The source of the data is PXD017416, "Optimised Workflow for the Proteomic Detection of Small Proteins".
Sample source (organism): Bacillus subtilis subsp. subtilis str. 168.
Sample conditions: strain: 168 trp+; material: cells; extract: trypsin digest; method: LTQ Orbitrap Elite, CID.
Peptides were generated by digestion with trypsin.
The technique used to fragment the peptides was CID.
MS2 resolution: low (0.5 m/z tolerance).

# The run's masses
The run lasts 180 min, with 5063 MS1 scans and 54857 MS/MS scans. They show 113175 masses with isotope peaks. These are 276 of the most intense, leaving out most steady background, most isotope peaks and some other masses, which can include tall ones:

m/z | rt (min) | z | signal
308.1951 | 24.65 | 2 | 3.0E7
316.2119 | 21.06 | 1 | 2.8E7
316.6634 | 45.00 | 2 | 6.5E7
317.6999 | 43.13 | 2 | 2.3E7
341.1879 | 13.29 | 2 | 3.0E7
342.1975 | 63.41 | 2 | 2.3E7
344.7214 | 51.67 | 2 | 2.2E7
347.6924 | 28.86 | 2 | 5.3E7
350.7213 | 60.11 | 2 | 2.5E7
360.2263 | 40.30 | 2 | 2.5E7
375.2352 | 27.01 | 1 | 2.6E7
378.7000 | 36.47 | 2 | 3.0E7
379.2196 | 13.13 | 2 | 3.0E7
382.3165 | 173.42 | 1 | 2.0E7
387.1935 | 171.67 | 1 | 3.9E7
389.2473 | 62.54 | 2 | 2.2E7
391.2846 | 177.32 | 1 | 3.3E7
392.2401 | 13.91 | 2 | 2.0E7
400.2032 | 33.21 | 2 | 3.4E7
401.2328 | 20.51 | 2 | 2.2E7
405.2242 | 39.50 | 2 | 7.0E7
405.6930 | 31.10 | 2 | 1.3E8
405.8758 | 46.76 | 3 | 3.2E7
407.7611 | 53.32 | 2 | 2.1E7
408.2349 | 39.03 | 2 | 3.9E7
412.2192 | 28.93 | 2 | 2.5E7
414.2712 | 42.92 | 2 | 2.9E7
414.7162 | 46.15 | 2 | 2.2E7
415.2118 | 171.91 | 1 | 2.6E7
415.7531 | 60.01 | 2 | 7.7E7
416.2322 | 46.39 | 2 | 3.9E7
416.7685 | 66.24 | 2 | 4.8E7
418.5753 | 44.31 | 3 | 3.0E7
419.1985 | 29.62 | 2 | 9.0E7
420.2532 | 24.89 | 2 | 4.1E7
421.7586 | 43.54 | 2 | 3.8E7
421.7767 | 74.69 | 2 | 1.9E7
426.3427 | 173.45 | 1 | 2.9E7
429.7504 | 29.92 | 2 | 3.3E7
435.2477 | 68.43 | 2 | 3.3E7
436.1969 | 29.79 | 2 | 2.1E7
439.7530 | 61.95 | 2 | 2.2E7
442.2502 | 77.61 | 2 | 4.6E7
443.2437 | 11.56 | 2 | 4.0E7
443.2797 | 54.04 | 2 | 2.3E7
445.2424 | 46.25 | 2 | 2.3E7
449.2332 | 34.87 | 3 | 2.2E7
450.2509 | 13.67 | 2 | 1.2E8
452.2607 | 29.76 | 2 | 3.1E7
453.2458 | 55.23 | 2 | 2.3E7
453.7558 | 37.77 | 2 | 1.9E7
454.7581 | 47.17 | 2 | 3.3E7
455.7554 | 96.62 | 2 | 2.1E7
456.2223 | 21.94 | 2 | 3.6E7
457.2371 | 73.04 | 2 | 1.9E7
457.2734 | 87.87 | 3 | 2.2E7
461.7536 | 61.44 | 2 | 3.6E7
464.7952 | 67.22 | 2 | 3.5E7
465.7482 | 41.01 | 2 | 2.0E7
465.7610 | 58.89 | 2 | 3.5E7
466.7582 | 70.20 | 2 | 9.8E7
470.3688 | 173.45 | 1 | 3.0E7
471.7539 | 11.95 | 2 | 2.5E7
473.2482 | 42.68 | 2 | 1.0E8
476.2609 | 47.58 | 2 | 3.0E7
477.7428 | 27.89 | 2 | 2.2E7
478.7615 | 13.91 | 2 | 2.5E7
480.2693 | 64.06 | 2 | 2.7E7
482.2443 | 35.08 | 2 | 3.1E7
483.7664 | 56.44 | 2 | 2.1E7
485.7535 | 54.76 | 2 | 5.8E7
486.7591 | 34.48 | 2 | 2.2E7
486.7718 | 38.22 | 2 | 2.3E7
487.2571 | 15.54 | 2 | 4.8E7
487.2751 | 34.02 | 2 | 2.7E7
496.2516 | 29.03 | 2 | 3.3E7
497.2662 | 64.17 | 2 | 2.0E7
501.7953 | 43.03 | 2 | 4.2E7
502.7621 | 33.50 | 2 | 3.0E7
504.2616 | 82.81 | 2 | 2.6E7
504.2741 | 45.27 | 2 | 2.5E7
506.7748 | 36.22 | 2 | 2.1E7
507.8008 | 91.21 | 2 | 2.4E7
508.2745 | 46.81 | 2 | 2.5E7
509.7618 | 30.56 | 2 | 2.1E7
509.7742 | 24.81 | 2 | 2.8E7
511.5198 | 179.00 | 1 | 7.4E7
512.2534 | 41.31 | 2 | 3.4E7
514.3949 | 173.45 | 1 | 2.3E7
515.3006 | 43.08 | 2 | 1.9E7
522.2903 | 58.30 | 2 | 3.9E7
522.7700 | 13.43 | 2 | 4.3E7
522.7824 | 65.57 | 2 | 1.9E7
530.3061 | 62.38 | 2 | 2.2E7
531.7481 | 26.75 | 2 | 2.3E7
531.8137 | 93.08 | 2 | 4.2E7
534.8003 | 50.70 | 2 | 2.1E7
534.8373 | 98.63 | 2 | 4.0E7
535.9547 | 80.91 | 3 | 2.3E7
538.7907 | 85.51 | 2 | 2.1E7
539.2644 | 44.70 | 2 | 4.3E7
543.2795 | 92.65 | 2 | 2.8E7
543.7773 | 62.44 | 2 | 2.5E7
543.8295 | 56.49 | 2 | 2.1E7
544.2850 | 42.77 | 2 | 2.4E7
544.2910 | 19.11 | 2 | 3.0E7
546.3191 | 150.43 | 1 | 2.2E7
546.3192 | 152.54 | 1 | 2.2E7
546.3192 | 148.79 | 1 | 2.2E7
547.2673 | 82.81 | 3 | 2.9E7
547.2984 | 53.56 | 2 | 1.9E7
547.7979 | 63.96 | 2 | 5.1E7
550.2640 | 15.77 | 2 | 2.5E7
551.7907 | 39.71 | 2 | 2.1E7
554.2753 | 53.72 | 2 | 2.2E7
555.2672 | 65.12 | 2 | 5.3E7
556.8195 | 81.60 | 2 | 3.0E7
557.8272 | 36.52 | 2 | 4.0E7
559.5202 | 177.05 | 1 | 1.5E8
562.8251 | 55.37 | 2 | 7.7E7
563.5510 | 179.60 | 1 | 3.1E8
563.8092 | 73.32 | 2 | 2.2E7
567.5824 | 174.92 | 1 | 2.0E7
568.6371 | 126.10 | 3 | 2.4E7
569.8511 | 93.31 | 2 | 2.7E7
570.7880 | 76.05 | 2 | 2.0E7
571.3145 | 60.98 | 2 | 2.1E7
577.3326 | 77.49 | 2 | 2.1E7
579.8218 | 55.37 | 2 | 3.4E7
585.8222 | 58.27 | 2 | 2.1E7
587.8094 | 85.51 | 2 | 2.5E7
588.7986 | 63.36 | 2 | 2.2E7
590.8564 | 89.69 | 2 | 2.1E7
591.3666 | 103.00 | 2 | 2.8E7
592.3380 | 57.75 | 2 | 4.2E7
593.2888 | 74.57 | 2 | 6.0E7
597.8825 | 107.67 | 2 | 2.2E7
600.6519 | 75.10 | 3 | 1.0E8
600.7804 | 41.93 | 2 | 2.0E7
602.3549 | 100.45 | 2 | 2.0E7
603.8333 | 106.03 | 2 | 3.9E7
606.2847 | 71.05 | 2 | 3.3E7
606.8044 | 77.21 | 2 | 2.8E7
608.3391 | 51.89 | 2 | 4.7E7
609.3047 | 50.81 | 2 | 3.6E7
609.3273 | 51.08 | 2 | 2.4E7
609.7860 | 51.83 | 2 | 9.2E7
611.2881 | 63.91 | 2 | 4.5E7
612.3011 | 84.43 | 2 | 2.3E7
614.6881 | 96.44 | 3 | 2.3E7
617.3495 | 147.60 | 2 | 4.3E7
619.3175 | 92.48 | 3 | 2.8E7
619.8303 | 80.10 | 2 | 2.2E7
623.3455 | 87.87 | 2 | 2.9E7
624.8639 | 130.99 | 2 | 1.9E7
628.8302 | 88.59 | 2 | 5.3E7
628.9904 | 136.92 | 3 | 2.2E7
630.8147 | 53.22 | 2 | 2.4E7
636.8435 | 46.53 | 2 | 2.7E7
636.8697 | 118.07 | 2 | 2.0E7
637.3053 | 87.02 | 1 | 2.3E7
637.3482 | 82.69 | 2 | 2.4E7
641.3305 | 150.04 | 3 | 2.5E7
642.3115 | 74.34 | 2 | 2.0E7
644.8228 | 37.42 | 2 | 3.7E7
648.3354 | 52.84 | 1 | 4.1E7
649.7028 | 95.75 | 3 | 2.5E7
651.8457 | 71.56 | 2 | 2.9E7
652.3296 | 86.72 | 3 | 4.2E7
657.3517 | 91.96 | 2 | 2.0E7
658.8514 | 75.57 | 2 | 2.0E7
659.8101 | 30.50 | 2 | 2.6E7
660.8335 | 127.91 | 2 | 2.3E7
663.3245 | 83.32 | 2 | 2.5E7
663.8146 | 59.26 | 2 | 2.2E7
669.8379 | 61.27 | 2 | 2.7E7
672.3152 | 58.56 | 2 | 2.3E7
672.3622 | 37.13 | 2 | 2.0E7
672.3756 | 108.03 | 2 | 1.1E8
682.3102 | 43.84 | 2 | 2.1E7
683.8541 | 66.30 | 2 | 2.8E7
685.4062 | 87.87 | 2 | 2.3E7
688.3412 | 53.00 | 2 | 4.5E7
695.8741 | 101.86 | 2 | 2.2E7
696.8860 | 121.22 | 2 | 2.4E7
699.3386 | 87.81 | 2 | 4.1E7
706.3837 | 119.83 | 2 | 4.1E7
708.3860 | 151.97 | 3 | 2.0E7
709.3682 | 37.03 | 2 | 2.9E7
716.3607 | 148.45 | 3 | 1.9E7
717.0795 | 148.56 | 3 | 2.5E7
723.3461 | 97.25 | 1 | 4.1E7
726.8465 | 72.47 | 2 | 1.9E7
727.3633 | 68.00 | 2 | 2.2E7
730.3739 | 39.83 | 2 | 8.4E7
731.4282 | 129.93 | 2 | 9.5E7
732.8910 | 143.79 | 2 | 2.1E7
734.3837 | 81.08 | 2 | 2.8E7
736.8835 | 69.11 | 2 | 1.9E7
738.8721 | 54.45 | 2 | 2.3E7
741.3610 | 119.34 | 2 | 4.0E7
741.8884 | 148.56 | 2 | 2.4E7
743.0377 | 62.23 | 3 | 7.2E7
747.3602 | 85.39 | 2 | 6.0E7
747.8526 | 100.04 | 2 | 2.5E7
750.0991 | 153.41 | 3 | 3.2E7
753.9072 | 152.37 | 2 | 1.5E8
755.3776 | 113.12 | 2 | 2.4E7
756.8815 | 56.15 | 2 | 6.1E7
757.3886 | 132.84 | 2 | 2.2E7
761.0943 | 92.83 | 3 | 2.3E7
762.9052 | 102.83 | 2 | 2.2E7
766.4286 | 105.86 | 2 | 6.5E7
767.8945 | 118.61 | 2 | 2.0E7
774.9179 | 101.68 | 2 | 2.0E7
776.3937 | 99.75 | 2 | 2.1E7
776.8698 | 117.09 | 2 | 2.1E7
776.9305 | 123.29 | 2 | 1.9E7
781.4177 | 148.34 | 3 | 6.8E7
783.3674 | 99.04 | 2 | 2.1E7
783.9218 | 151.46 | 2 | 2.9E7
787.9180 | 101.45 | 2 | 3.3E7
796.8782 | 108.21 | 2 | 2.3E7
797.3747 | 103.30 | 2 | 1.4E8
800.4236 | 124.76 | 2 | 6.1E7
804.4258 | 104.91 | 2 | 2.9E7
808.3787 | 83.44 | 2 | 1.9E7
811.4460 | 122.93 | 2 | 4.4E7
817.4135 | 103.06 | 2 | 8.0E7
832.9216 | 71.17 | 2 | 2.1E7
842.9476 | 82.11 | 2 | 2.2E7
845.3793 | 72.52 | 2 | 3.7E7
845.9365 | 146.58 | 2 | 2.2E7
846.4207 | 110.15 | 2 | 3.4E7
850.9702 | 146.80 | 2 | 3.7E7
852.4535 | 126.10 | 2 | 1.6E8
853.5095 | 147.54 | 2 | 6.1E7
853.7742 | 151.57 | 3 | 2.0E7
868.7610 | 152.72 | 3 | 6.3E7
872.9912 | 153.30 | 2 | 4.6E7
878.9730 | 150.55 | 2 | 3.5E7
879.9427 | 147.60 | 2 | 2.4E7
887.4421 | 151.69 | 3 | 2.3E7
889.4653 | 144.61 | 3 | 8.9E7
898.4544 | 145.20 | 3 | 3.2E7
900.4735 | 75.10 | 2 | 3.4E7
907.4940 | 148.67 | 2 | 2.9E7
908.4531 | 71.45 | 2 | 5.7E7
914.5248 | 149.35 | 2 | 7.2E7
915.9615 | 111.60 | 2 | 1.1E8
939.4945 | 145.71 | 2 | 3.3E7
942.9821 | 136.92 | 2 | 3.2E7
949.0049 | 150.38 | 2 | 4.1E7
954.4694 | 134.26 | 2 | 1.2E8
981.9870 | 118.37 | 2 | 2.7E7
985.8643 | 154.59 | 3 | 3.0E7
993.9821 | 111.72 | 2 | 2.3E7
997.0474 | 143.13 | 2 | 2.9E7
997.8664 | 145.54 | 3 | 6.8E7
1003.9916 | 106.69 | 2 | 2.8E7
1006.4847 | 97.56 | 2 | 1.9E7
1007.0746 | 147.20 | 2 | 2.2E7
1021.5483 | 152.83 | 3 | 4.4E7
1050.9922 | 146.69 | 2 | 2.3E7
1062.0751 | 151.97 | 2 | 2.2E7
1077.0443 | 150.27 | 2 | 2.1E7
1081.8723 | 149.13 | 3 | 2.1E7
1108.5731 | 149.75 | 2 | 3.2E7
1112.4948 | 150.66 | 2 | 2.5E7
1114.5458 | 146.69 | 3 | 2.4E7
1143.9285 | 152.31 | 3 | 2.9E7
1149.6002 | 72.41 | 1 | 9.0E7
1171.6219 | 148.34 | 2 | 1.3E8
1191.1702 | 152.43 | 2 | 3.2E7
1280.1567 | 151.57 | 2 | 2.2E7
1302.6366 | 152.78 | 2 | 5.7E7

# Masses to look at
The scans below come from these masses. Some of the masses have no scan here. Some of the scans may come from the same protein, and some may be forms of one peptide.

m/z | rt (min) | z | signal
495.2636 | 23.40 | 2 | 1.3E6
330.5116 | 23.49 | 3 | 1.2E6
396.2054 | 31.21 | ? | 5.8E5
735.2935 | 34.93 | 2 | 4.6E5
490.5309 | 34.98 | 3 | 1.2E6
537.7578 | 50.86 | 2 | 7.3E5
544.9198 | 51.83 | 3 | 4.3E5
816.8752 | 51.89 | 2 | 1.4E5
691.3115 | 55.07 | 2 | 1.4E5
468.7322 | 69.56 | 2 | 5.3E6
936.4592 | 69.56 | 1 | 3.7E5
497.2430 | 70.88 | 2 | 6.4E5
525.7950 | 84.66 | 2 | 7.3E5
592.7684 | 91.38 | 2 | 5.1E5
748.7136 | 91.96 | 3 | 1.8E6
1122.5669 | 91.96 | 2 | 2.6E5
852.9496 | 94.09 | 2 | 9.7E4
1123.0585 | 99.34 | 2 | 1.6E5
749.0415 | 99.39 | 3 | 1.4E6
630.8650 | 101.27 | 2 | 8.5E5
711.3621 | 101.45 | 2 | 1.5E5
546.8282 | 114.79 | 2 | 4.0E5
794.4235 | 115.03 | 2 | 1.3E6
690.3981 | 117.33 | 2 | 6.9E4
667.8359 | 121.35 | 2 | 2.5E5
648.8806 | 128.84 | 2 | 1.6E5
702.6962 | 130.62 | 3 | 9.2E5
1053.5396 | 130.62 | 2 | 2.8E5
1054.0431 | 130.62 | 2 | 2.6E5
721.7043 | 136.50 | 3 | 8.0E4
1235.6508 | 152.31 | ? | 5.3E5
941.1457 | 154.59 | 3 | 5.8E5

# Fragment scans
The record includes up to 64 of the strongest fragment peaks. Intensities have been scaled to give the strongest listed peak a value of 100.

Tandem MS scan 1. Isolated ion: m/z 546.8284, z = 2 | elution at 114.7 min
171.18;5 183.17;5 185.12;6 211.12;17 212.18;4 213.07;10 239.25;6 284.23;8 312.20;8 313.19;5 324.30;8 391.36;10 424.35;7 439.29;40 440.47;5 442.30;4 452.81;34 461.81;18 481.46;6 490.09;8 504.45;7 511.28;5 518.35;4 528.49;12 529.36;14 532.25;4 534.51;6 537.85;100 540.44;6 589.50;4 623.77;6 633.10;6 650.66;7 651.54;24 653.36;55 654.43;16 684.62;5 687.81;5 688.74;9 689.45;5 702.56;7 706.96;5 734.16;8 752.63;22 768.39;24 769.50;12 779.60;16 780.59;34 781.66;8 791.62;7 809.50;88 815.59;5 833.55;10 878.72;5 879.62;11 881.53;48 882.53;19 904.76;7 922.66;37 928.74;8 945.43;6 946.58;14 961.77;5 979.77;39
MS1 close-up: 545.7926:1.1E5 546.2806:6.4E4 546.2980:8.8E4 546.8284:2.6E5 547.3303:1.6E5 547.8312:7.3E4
Annotation: 391.36 is y3 | 504.45 is y4 | 651.54 is y5 | 752.63 is y6 | 809.50 is y7 | 922.66 is y8 | 461.81 is y8^2 | 979.77 is y9 | 171.18 is b2 | 284.23 is b3 | 442.30 is b5 | 589.50 is b6 | 702.56 is b7 | 833.55 is b8 | 946.58 is b9 | 791.62 is y7-H2O | 904.76 is y8-H2O | 961.77 is y9-H2O | 424.35 is b5-H2O | 684.62 is b7-H2O | 815.59 is b8-H2O | 928.74 is b9-H2O | 537.85 is parent-H2O^2
Interpretation: IGLGTFIMIK (very strong)

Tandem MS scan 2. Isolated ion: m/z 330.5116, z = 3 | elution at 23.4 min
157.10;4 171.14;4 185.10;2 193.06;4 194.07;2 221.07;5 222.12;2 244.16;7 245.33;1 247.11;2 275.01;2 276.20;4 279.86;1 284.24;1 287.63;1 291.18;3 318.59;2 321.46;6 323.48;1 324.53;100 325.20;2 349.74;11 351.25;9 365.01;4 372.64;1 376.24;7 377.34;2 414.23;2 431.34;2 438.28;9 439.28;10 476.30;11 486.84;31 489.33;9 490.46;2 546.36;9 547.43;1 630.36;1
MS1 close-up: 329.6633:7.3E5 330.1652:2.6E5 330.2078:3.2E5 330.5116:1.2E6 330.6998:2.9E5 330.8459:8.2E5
Annotation: 244.16 is y2 | 276.20 is y5^2 | 349.74 is y6^2 | 439.28 is b3
Interpretation: QYFHAVPK (very strong)

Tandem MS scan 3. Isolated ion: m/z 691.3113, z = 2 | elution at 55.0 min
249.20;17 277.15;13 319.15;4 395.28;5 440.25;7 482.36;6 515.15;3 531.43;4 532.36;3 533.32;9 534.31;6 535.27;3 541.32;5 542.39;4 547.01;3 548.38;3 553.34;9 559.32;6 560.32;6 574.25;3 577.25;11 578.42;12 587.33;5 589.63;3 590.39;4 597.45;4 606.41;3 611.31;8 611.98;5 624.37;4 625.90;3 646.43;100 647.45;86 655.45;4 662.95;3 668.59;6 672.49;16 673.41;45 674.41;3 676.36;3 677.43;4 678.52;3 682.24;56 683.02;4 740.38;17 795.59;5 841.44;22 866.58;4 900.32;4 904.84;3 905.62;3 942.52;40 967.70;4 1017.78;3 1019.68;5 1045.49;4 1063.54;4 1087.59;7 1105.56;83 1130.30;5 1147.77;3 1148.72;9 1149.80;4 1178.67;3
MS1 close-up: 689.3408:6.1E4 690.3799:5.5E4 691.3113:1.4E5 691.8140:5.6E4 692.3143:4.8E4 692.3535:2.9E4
Annotation: 319.15 is y3 | 482.36 is y4 | 611.31 is y5 | 740.38 is y6 | 841.44 is y7 | 942.52 is y8 | 1105.56 is y9 | 553.34 is y9^2 | 277.15 is b2 | 440.25 is b3 | 541.32 is b4 | 1063.54 is b8 | 1178.67 is b9 | 1087.59 is y9-H2O | 624.37 is b5-H2O | 1045.49 is b8-H2O | 249.20 is a2 | 682.24 is parent-H2O^2
Interpretation: YLYTTEEYN(+0.98)GK (very strong)

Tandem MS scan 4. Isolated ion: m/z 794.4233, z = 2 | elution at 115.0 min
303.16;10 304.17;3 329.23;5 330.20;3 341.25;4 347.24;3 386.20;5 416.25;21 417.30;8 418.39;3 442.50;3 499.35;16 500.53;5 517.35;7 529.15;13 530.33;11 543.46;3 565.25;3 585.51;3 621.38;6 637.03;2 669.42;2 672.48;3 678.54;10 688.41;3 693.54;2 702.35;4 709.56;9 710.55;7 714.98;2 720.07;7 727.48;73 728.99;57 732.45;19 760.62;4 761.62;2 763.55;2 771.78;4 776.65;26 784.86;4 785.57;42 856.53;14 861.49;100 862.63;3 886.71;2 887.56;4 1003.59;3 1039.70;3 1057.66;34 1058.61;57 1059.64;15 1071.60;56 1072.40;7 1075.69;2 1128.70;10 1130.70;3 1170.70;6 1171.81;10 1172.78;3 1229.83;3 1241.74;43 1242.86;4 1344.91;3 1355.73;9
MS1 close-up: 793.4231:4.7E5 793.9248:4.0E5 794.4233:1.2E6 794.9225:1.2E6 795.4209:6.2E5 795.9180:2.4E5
Annotation: 347.24 is y3 | 517.35 is y5 | 727.48 is y7 | 856.53 is y8 | 1003.59 is y9 | 341.25 is b3 | 732.45 is b6 | 861.49 is b7 | 1071.60 is b9 | 1128.70 is b10 | 1241.74 is b11 | 1355.73 is b12 | 678.54 is b12^2 | 728.99 is b13^2 | 329.23 is y3-H2O | 499.35 is y5-H2O | 709.56 is y7-H2O | 785.57 is parent-H2O^2 | 500.53 is y5-H2O iso1 | 862.63 is b7 iso1 | 1072.40 is b9 iso1 | 1242.86 is b11 iso1
Interpretation: AIRDEFEPIGLNTL (very strong)

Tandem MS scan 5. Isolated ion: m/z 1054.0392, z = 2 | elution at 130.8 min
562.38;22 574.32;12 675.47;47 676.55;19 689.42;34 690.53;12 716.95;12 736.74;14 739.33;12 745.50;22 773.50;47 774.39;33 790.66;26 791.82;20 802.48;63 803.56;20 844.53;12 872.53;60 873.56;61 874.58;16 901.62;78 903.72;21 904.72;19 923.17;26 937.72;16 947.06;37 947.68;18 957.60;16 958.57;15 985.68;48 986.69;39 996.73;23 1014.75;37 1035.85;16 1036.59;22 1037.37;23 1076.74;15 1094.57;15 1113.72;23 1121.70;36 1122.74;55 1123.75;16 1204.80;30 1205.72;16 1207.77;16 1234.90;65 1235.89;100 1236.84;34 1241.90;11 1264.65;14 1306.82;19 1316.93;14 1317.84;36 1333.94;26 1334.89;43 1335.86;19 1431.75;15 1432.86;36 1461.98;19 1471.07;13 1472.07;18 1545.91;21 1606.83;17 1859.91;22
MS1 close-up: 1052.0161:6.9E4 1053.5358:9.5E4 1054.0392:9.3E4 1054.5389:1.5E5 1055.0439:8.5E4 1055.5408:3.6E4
Annotation: no assignments
Interpretation: unidentified

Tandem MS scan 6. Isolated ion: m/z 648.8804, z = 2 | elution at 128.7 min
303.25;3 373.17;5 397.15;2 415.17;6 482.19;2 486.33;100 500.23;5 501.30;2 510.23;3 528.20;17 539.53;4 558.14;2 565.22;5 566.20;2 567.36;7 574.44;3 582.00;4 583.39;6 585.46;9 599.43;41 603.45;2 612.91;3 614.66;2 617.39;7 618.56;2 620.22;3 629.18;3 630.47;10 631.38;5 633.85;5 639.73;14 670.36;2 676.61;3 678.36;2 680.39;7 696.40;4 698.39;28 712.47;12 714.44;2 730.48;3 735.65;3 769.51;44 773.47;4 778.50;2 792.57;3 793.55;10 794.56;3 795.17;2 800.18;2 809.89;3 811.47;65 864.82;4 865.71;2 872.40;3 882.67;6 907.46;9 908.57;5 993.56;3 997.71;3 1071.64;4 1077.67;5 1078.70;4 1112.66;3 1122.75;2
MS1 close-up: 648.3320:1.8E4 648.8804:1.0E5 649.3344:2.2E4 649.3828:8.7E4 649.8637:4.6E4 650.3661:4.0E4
Annotation: 486.33 is y4 | 599.43 is y5 | 712.47 is y6 | 769.51 is y7 | 882.67 is y8 | 997.71 is y9 | 1112.66 is y10 | 415.17 is b4 | 528.20 is b5 | 585.46 is b6 | 698.39 is b7 | 811.47 is b8 | 908.57 is b9 | 1122.75 is b11 | 397.15 is b4-H2O | 510.23 is b5-H2O | 567.36 is b6-H2O | 680.39 is b7-H2O | 793.55 is b8-H2O | 500.23 is a5 | 670.36 is a7 | 639.73 is parent-H2O^2 | 794.56 is b8-H2O iso1
Interpretation: ALDDLGLIPTLR (very strong)

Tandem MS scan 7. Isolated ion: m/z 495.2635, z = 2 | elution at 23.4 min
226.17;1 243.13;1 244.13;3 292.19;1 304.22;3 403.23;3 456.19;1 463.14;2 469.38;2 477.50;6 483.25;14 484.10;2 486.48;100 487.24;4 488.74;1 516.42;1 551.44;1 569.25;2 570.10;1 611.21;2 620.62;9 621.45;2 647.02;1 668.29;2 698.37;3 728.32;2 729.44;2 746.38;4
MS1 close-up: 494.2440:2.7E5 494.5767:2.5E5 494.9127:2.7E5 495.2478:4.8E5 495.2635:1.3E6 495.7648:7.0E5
Annotation: 244.13 is y2 | 698.37 is y6 | 746.38 is b6 | 728.32 is b6-H2O | 486.48 is parent-H2O^2
Interpretation: QYFHAVPK (strong)

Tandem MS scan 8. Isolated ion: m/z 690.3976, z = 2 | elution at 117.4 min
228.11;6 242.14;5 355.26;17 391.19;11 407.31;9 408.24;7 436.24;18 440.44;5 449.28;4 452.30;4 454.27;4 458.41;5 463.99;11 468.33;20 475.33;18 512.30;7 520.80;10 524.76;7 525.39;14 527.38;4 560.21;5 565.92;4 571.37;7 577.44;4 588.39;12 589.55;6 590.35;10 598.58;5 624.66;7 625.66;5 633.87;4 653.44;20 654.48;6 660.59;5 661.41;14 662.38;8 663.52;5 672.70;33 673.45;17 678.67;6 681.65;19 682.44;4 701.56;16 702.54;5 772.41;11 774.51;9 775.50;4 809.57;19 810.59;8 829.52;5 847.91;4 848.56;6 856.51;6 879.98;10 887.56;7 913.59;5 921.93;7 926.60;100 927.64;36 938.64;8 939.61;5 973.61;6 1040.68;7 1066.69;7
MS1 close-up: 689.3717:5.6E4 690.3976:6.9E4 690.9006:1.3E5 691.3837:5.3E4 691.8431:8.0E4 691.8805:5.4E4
Annotation: 475.33 is y4 | 588.39 is y5 | 701.56 is y6 | 772.41 is y7 | 829.52 is y8 | 926.60 is y9 | 463.99 is y9^2 | 1040.68 is y10 | 520.80 is y10^2 | 577.44 is y11^2 | 454.27 is b4 | 242.14 is y2-H2O | 571.37 is y5-NH3 | 436.24 is b4-H2O | 590.35 is b6-H2O | 661.41 is b7-H2O | 774.51 is b8-H2O | 887.56 is b9-H2O | 681.65 is parent-H2O^2 | 702.54 is y6 iso1 | 927.64 is y9 iso1
Interpretation: EPLNPGALLSQLK (very strong)

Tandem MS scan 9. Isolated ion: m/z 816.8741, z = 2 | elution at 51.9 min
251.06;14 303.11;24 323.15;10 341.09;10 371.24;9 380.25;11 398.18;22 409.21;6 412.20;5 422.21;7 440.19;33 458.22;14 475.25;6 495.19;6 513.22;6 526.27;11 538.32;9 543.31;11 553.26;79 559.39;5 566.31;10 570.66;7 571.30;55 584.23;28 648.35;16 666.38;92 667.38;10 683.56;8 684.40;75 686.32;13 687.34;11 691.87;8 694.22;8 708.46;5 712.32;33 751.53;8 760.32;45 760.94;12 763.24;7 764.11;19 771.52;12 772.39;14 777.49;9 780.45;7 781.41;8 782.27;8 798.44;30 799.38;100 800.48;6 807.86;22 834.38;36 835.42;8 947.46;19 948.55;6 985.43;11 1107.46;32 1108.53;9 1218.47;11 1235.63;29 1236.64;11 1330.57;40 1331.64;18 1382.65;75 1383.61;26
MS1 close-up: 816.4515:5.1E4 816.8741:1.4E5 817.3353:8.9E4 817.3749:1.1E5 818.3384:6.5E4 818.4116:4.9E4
Annotation: 303.11 is y2 | 648.35 is y5 | 834.38 is y7 | 947.46 is y8 | 1107.46 is y9 | 1235.63 is y10 | 1382.65 is y11 | 691.87 is y11^2 | 760.32 is y12^2 | 251.06 is b2 | 398.18 is b3 | 526.27 is b4 | 686.32 is b5 | 799.38 is b6 | 985.43 is b8 | 1330.57 is b11 | 1218.47 is y10-NH3 | 751.53 is y12-H2O^2 | 380.25 is b3-H2O | 781.41 is b6-H2O | 807.86 is parent-H2O^2 | 800.48 is b6 iso1 | 835.42 is y7 iso1 | 948.55 is y8 iso1 | 1108.53 is y9 iso1 | 1236.64 is y10 iso1 | 1331.64 is b11 iso1 | 1383.61 is y11 iso1
Interpretation: IHFQC(+57.02)IGETEDQR (very strong)

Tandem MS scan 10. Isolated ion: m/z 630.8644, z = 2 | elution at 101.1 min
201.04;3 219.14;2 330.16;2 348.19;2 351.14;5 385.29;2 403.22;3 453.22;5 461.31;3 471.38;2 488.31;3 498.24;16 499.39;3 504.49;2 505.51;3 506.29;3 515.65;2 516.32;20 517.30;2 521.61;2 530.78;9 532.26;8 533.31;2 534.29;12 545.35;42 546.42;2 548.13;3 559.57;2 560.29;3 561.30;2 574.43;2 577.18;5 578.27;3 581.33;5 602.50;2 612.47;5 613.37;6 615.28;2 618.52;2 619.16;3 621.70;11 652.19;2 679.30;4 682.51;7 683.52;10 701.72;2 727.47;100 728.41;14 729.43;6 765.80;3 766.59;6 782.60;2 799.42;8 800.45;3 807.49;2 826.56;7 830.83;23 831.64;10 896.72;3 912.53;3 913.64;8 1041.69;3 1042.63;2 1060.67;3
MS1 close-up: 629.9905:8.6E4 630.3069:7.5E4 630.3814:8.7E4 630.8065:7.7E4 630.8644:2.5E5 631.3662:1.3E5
Annotation: 727.47 is y6 | 826.56 is y7 | 913.64 is y8 | 1060.67 is y9 | 530.78 is y9^2 | 201.04 is b2 | 348.19 is b3 | 534.29 is b5 | 612.47 is y5-H2O | 330.16 is b3-H2O | 516.32 is b5-H2O | 621.70 is parent-H2O^2 | 728.41 is y6 iso1
Interpretation: LSFSVPIEQIK (very strong)

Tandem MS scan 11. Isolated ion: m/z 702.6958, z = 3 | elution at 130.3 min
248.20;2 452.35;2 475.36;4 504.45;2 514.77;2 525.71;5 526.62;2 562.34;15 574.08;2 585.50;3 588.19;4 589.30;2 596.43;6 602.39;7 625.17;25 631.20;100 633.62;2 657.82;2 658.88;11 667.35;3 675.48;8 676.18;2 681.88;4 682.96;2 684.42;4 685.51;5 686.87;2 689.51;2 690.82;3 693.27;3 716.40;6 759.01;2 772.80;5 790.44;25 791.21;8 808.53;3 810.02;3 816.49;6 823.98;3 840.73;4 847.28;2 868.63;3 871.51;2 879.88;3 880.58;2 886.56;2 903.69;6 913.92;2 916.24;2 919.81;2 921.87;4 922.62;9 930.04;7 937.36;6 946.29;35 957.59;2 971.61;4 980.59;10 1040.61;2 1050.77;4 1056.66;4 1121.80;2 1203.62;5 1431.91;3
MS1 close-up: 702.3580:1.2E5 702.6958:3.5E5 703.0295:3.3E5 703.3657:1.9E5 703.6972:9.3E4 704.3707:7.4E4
Annotation: 248.20 is y2 | 475.36 is y4 | 562.34 is y5 | 675.48 is y6 | 790.44 is y7 | 903.69 is y8 | 452.35 is y8^2 | 1050.77 is y9 | 1121.80 is y10 | 922.62 is y16^2 | 1056.66 is b9 | 1203.62 is b10 | 602.39 is b10^2 | 658.88 is b11^2 | 1431.91 is b12 | 716.40 is b12^2 | 816.49 is b14^2 | 930.04 is b16^2 | 980.59 is b17^2
Interpretation: VYEDEHVLAFLDISQVTK (very strong)

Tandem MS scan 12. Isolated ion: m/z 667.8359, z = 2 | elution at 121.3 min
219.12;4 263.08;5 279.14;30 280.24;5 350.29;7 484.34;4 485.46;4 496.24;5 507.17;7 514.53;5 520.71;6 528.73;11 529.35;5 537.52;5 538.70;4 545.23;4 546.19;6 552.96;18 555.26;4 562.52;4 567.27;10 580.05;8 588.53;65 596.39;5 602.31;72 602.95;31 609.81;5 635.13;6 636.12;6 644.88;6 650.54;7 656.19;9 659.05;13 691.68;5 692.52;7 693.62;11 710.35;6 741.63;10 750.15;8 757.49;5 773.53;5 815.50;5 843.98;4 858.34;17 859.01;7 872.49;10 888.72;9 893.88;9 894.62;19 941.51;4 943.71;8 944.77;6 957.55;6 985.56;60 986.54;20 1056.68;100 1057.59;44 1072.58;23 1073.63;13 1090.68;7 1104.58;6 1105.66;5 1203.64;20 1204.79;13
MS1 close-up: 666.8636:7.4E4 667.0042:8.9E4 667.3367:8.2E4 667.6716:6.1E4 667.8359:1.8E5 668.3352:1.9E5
Compared with scan 11, the neutral mass is about 771.41 Da lighter. The peaks in common include scan 11's b9, b10 and b10^2. Shifted by that mass: scan 11's y9 to 279.14 (y2 here), y10 to 350.29 (y3 here).
Annotation: 279.14 is y2 | 350.29 is y3 | 562.52 is y5 | 943.71 is y8 | 1072.58 is y9 | 263.08 is b2 | 507.17 is b4 | 773.53 is b6 | 872.49 is b7 | 985.56 is b8 | 1056.68 is b9 | 1203.64 is b10 | 602.31 is b10^2 | 957.55 is a8 | 659.05 is parent-H2O^2 | 944.77 is y8 iso1 | 986.54 is b8 iso1 | 1057.59 is b9 iso1 | 1073.63 is y9 iso1 | 1204.79 is b10 iso1
Interpretation: VYEDEHVLAFL (very strong)

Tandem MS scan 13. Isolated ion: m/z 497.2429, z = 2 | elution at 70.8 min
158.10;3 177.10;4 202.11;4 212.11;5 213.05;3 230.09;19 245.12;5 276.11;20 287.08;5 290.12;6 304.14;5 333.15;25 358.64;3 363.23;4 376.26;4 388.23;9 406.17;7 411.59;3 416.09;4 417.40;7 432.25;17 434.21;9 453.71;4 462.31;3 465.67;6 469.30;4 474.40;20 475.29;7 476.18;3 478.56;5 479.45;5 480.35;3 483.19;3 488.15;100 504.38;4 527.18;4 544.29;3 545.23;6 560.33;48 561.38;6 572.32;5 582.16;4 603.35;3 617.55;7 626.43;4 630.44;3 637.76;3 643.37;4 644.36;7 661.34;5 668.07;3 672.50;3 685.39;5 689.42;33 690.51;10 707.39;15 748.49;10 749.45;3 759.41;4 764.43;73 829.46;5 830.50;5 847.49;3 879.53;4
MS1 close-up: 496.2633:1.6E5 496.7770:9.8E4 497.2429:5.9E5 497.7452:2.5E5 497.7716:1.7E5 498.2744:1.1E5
Annotation: 333.15 is y2 | 432.25 is y3 | 560.33 is y5 | 707.39 is y6 | 764.43 is y7 | 879.53 is y8 | 230.09 is b2 | 287.08 is b3 | 434.21 is b4 | 661.34 is b7 | 847.49 is b8 | 212.11 is b2-H2O | 416.09 is b4-H2O | 544.29 is b6-H2O | 643.37 is b7-H2O | 829.46 is b8-H2O | 202.11 is a2 | 406.17 is a4 | 488.15 is parent-H2O^2 | 561.38 is y5 iso1
Interpretation: (+57.02)-GDGFGAVWK (very weak) / GD(+57.02)GFGAVWK (very weak)
The fragments leave the site open.

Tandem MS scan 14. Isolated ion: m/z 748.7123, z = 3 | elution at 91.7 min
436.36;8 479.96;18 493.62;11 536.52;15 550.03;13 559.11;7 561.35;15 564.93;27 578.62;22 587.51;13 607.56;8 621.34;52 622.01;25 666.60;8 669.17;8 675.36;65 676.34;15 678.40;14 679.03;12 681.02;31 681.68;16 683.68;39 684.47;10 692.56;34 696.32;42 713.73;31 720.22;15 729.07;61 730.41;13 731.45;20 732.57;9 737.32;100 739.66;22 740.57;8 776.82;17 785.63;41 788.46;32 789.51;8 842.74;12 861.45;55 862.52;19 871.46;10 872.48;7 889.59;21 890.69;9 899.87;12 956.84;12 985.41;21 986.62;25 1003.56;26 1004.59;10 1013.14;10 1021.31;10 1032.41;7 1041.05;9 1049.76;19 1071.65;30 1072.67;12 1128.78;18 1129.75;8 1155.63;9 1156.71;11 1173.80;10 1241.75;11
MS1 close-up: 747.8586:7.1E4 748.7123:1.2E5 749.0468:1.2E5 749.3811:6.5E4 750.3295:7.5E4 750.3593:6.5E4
Against scan 4, the neutral mass is about 656.28 Da heavier. Shared peaks include that scan's b7, b9, b10, b11, b12^2 and b13^2. Shifted by that mass: that scan's y3 to 1003.56 (y9 here), y5 to 1173.80 (y11 here).
Annotation: 561.35 is y5 | 675.36 is y6 | 788.46 is y7 | 889.59 is y8 | 1003.56 is y9 | 559.11 is y10^2 | 1173.80 is y11 | 587.51 is y11^2 | 692.56 is y13^2 | 861.45 is b7 | 479.96 is b8^2 | 1071.65 is b9 | 536.52 is b9^2 | 1128.78 is b10 | 564.93 is b10^2 | 1241.75 is b11 | 621.34 is b11^2 | 678.40 is b12^2 | 729.07 is b13^2 | 785.63 is b14^2 | 842.74 is b15^2 | 899.87 is b16^2 | 956.84 is b17^2 | 1049.76 is b19^2 | 871.46 is y8-H2O | 676.34 is y6 iso1 | 789.51 is y7 iso1 | 862.52 is b7 iso1 | 890.69 is y8 iso1 | 1004.59 is y9 iso1 | 1072.67 is b9 iso1 | 1129.75 is b10 iso1
Interpretation: AIRDEFEPIGLNTLNNNGEK (very strong)

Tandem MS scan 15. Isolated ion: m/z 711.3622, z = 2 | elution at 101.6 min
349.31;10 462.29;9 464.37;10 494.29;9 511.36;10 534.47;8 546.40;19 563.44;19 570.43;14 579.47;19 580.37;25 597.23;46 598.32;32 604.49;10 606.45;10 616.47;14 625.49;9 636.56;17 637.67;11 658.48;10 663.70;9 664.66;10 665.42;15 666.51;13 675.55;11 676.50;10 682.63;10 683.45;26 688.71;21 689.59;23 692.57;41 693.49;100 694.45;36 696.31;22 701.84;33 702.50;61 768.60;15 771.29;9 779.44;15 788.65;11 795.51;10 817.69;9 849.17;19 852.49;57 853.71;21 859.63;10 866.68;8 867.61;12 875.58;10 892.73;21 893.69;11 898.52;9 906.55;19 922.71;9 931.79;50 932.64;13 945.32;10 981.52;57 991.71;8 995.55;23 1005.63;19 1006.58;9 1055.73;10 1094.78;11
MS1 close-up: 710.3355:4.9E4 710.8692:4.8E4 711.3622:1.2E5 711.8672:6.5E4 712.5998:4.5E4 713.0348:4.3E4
Annotation: 349.31 is y3 | 462.29 is y4 | 563.44 is y5 | 694.45 is y6 | 795.51 is y7 | 852.49 is y8 | 981.52 is y9 | 1094.78 is y10 | 604.49 is y11^2 | 570.43 is b5 | 859.63 is b8 | 546.40 is y5-NH3 | 702.50 is parent-H2O^2
Interpretation: VDLLEGTMTIDSK (very strong)

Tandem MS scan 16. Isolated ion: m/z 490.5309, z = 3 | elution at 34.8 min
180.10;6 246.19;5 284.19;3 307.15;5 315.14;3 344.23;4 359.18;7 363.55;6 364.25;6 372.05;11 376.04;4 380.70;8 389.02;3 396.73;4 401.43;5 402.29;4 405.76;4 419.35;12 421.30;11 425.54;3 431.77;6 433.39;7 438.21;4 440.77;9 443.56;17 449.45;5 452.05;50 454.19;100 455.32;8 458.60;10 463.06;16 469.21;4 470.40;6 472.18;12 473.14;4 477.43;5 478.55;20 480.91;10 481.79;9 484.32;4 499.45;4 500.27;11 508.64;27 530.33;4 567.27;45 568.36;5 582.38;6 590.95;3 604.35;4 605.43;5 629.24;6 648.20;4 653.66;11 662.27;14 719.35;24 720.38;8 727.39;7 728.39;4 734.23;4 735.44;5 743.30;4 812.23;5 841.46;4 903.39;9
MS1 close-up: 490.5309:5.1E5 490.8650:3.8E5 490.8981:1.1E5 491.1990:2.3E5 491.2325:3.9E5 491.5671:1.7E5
Annotation: 307.15 is y2 | 454.19 is y3 | 567.27 is y4 | 727.39 is y5 | 841.46 is y6 | 421.30 is y6^2 | 500.27 is b4 | 629.24 is b5 | 315.14 is b5^2 | 743.30 is b6 | 372.05 is b6^2 | 903.39 is b7 | 452.05 is b7^2 | 508.64 is b8^2 | 582.38 is b9^2 | 662.27 is b10^2 | 472.18 is a4 | 455.32 is y3 iso1 | 568.36 is y4 iso1 | 728.39 is y5 iso1
Interpretation: MHC(+57.02)AENC(+57.02)IFC(+57.02)K (very strong)

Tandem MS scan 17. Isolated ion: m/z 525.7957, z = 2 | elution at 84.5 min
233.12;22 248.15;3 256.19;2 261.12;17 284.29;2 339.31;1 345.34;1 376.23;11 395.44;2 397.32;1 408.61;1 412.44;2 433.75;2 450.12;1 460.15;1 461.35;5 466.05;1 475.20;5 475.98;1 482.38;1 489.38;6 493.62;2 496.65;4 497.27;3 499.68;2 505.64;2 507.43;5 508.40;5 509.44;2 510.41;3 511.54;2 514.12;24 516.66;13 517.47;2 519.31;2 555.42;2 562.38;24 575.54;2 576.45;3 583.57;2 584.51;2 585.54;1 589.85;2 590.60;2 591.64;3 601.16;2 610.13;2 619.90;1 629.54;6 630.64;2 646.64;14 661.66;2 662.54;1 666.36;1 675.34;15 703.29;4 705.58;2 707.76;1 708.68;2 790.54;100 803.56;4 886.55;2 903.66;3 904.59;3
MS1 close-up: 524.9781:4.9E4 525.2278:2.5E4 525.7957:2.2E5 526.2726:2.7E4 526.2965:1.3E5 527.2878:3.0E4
Against scan 11, the neutral mass is about 1055.49 Da lighter. Shared peaks include scan 11's y2, y5, y6, y7 and y8. Shifted by that mass: that scan's b12 to 376.23 (b3 here).
Annotation: 248.15 is y2 | 562.38 is y5 | 675.34 is y6 | 790.54 is y7 | 903.66 is y8 | 261.12 is b2 | 376.23 is b3 | 489.38 is b4 | 576.45 is b5 | 803.56 is b7 | 233.12 is a2 | 461.35 is a4 | 516.66 is parent-H2O^2
Interpretation: FLDISQVTK (very strong)

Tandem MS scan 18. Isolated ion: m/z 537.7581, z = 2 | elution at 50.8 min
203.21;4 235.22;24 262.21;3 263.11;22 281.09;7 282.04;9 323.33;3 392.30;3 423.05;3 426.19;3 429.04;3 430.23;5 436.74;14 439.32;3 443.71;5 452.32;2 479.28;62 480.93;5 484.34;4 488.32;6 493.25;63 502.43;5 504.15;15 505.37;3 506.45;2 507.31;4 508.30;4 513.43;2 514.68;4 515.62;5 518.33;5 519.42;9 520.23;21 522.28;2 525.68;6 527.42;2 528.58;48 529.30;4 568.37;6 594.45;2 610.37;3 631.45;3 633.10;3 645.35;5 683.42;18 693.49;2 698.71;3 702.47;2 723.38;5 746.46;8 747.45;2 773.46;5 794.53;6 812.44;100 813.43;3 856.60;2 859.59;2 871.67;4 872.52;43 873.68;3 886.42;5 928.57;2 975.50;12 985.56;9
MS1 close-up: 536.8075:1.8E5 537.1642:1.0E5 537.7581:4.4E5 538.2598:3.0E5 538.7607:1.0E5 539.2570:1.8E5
Against scan 12, the neutral mass is about 260.16 Da lighter. Shared peaks include that scan's b2, b4, b6, b7 and b8. Moved by the same mass: scan 12's y8 to 683.42 (y6 here), y9 to 812.44 (y7 here).
Annotation: 203.21 is y2 | 439.32 is y4 | 568.37 is y5 | 683.42 is y6 | 812.44 is y7 | 975.50 is y8 | 488.32 is y8^2 | 263.11 is b2 | 392.30 is b3 | 507.31 is b4 | 773.46 is b6 | 872.52 is b7 | 436.74 is b7^2 | 985.56 is b8 | 493.25 is b8^2 | 794.53 is y7-H2O | 235.22 is a2 | 479.28 is y8-H2O^2 or a4 | 528.58 is parent-H2O^2 | 813.43 is y7 iso1 | 873.68 is b7 iso1
Interpretation: VYEDEHVLA (very strong)

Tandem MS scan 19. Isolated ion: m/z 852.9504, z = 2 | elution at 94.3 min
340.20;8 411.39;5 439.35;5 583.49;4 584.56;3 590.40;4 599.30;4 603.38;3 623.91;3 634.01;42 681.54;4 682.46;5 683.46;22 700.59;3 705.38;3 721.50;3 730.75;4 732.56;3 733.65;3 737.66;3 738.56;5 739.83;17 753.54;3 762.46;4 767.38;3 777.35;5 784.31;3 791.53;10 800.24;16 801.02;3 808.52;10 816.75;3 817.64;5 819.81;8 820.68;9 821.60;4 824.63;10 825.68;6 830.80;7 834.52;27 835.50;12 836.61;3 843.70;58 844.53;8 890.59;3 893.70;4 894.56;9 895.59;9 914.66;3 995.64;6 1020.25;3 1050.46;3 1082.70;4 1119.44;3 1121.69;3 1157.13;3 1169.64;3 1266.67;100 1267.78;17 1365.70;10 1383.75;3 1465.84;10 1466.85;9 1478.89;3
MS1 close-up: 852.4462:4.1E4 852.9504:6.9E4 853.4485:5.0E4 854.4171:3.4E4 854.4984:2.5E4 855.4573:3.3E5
Annotation: 603.38 is y5 | 791.53 is y7 | 995.64 is y9 | 1082.70 is y10 | 1169.64 is y11 | 1266.67 is y12 | 634.01 is y12^2 | 1365.70 is y13 | 1478.89 is y14 | 739.83 is y14^2 | 340.20 is b3 | 439.35 is b4 | 767.38 is b8 | 914.66 is b9 | 1383.75 is b14 | 411.39 is a4 | 682.46 is a7 | 683.46 is y13^2 or b14-H2O^2 | 843.70 is parent-H2O^2 | 1267.78 is y12 iso1
Interpretation: LLIVPSSGFGMSGHFR (very strong)

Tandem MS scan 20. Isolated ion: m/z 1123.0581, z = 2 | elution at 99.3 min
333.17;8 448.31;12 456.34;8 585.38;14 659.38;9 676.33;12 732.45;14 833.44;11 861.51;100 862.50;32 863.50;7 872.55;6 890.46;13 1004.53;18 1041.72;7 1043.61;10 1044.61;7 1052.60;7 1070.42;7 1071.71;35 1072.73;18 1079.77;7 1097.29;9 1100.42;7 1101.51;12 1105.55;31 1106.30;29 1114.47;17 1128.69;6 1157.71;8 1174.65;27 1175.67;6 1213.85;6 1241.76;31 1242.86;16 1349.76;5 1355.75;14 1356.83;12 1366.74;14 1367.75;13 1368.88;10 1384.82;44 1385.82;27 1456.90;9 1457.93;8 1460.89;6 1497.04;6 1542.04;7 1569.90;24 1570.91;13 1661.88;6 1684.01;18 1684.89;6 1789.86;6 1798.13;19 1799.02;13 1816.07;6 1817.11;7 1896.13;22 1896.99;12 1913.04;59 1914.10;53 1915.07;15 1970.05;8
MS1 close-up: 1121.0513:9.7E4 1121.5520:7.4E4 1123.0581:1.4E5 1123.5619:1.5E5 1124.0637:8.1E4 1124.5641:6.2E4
Relative to scan 14, the neutral mass is about 0.99 Da heavier. Shared peaks include that scan's b7, b9, b10 and b11.
Annotation: 333.17 is y3 | 448.31 is y4 | 676.33 is y6 | 890.46 is y8 | 1004.53 is y9 | 1174.65 is y11 | 1384.82 is y13 | 1789.86 is y16 | 456.34 is b4 | 585.38 is b5 | 732.45 is b6 | 861.51 is b7 | 1071.71 is b9 | 1128.69 is b10 | 1241.76 is b11 | 1355.75 is b12 | 1456.90 is b13 | 1569.90 is b14 | 1684.01 is b15 | 1798.13 is b16 | 1913.04 is b17 | 1970.05 is b18 | 659.38 is y6-NH3 | 872.55 is y8-H2O | 1157.71 is y11-NH3 | 1366.74 is y13-H2O | 833.44 is a7 | 1043.61 is a9 | 1213.85 is a11 | 1542.04 is a14 | 1114.47 is parent-H2O^2 | 862.50 is b7 iso1 | 1072.73 is b9 iso1 | 1175.67 is y11 iso1 | 1242.86 is b11 iso1 | 1356.83 is b12 iso1 | 1385.82 is y13 iso1 | 1457.93 is b13 iso1 | 1570.91 is b14 iso1 | 1684.89 is b15 iso1 | 1799.02 is b16 iso1 | 1914.10 is b17 iso1
Interpretation: AIRDEFEPIGLNTLNNN(+0.98)GEK (strong)

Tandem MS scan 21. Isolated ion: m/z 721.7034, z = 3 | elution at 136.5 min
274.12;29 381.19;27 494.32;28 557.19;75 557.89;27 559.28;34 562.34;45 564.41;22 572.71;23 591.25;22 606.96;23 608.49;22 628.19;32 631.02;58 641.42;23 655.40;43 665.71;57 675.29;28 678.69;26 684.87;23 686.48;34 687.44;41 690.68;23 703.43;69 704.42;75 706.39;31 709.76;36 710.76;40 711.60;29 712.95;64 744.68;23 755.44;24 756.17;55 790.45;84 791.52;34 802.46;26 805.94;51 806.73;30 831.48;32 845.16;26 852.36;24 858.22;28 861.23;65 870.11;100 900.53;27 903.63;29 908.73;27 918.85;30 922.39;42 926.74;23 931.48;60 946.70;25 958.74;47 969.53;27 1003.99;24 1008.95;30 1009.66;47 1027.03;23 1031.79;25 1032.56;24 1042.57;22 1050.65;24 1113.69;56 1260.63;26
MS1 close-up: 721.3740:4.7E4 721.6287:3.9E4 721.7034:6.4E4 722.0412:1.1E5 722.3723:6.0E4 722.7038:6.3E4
Relative to scan 11, this peptide measures about 57.02 Da heavier. The peaks in common include scan 11's y5, y7, y8, y9 and y16^2. Moved by the same mass, divided by the ion's charge: that scan's b9 to 1113.69, b10 to 1260.63, b10^2 to 631.02, b11^2 to 687.44, b12^2 to 744.68.
Annotation: 562.34 is y5 | 790.45 is y7 | 903.63 is y8 | 1050.65 is y9 | 858.22 is y15^2 | 572.71 is y15^3 | 922.39 is y16^2 | 1003.99 is y17^2 | 564.41 is b4 | 1042.57 is b8 | 1113.69 is b9 | 557.19 is b9^2 | 1260.63 is b10 | 631.02 is b10^2 | 687.44 is b11^2 | 744.68 is b12^2 | 845.16 is b14^2 | 958.74 is b16^2 | 1008.95 is b17^2 | 675.29 is y6 or b5-H2O | 791.52 is y7 iso1
Interpretation: (+57.02)-VYEDEHVLAFLDISQVTK (strong)

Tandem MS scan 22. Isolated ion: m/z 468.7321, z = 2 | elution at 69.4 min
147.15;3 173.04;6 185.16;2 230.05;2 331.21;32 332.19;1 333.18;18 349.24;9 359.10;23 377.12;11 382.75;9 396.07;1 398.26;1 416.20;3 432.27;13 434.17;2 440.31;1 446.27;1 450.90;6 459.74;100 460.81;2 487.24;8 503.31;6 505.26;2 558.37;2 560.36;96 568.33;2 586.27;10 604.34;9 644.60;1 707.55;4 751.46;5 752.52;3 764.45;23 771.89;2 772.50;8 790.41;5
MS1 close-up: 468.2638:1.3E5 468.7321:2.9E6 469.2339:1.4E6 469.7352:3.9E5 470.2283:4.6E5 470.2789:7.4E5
Annotation: 147.15 is y1 | 333.18 is y2 | 432.27 is y3 | 503.31 is y4 | 560.36 is y5 | 707.55 is y6 | 764.45 is y7 | 382.75 is y7^2 | 173.04 is b2 | 377.12 is b4 | 434.17 is b5 | 505.26 is b6 | 604.34 is b7 | 790.41 is b8 | 359.10 is b4-H2O | 416.20 is b5-H2O | 487.24 is b6-H2O | 586.27 is b7-H2O | 772.50 is b8-H2O | 349.24 is a4 | 459.74 is parent-H2O^2
Interpretation: GDGFGAVWK (very strong)

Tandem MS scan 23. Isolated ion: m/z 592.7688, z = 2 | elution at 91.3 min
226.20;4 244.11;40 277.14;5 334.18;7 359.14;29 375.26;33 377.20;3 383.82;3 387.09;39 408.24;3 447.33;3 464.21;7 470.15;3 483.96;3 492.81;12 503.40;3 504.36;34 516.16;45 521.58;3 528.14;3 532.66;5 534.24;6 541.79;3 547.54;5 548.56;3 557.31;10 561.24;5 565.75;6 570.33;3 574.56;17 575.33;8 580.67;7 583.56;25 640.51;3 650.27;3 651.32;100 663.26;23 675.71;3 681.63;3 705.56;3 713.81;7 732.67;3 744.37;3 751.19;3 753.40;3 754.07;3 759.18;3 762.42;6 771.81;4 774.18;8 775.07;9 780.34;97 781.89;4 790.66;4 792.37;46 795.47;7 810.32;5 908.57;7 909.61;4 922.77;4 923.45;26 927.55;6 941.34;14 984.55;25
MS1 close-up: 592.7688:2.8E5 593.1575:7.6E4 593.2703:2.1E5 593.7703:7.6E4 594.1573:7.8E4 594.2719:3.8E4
Annotation: 244.11 is y2 | 375.26 is y3 | 504.36 is y4 | 651.32 is y5 | 780.34 is y6 | 927.55 is y7 | 984.55 is y8 | 492.81 is y8^2 | 534.24 is b5 | 810.32 is b7 | 941.34 is b8 | 226.20 is y2-H2O | 762.42 is y6-H2O | 387.09 is b4-H2O | 516.16 is b5-H2O | 663.26 is b6-H2O | 792.37 is b7-H2O | 923.45 is b8-H2O | 377.20 is a4 | 583.56 is parent-H2O^2
Interpretation: EAGFEFEMPK (very strong)

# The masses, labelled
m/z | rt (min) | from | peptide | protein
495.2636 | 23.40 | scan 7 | QYFHAVPK | hit
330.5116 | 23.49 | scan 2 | QYFHAVPK | hit
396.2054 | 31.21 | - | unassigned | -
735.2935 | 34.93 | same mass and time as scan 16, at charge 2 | MHC(+57.02)AENC(+57.02)IFC(+57.02)K | hit
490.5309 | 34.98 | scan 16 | MHC(+57.02)AENC(+57.02)IFC(+57.02)K | hit
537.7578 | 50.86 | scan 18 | VYEDEHVLA | hit
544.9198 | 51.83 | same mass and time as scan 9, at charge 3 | IHFQC(+57.02)IGETEDQR | degS
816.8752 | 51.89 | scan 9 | IHFQC(+57.02)IGETEDQR | degS
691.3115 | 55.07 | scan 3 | YLYTTEEYN(+0.98)GK | degS
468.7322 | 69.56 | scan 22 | GDGFGAVWK | hit
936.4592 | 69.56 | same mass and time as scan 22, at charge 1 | GDGFGAVWK | hit
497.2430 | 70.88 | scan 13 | (+57.02)-GDGFGAVWK (only a guess) | hit, if the peptide is right
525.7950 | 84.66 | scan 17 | FLDISQVTK | hit
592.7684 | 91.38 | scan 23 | EAGFEFEMPK | yhdR
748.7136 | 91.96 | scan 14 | AIRDEFEPIGLNTLNNNGEK | hit
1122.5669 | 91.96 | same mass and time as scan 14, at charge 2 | AIRDEFEPIGLNTLNNNGEK | hit
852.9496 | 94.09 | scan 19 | LLIVPSSGFGMSGHFR | yhdR
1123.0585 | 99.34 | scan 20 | AIRDEFEPIGLNTLNNN(+0.98)GEK | hit
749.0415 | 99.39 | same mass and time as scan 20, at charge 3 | AIRDEFEPIGLNTLNNN(+0.98)GEK | hit
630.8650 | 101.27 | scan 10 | LSFSVPIEQIK | yhdR
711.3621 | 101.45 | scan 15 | VDLLEGTMTIDSK | degS
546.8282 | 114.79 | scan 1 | IGLGTFIMIK | degS
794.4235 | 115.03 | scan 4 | AIRDEFEPIGLNTL | hit
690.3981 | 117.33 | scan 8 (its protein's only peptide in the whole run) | EPLNPGALLSQLK | ccrZ (rests on one peptide)
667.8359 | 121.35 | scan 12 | VYEDEHVLAFL | hit
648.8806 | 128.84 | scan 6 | ALDDLGLIPTLR | degS
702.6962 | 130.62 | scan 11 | VYEDEHVLAFLDISQVTK | hit
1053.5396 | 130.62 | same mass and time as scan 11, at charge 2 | VYEDEHVLAFLDISQVTK | hit
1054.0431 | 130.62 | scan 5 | unassigned | -
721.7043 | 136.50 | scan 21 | (+57.02)-VYEDEHVLAFLDISQVTK | hit
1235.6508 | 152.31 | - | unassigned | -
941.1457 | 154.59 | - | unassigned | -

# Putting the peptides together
- Scans 1, 3, 6, 9 and 15: 5 peptides of Signal transduction histidine-protein kinase/phosphatase DegS (degS, P13799). These scans cover residues 247-258, 260-270, 273-285 and 358-380 of its 385 residues.
- Scans 2, 4, 7, 11, 12, 14, 16, 17, 18, 20, 21 and 22: 9 peptides of Protein hit (hit, O07513). These scans cover residues 1-11, 22-39, 63-70, 74-93 and 112-120 of its 145 residues. Scan 13 may belong here too.
- Scans 10, 19 and 23: 3 peptides of Putative aspartate aminotransferase YhdR (yhdR, O07587). These scans cover residues 317-326 and 353-379 of its 393 residues.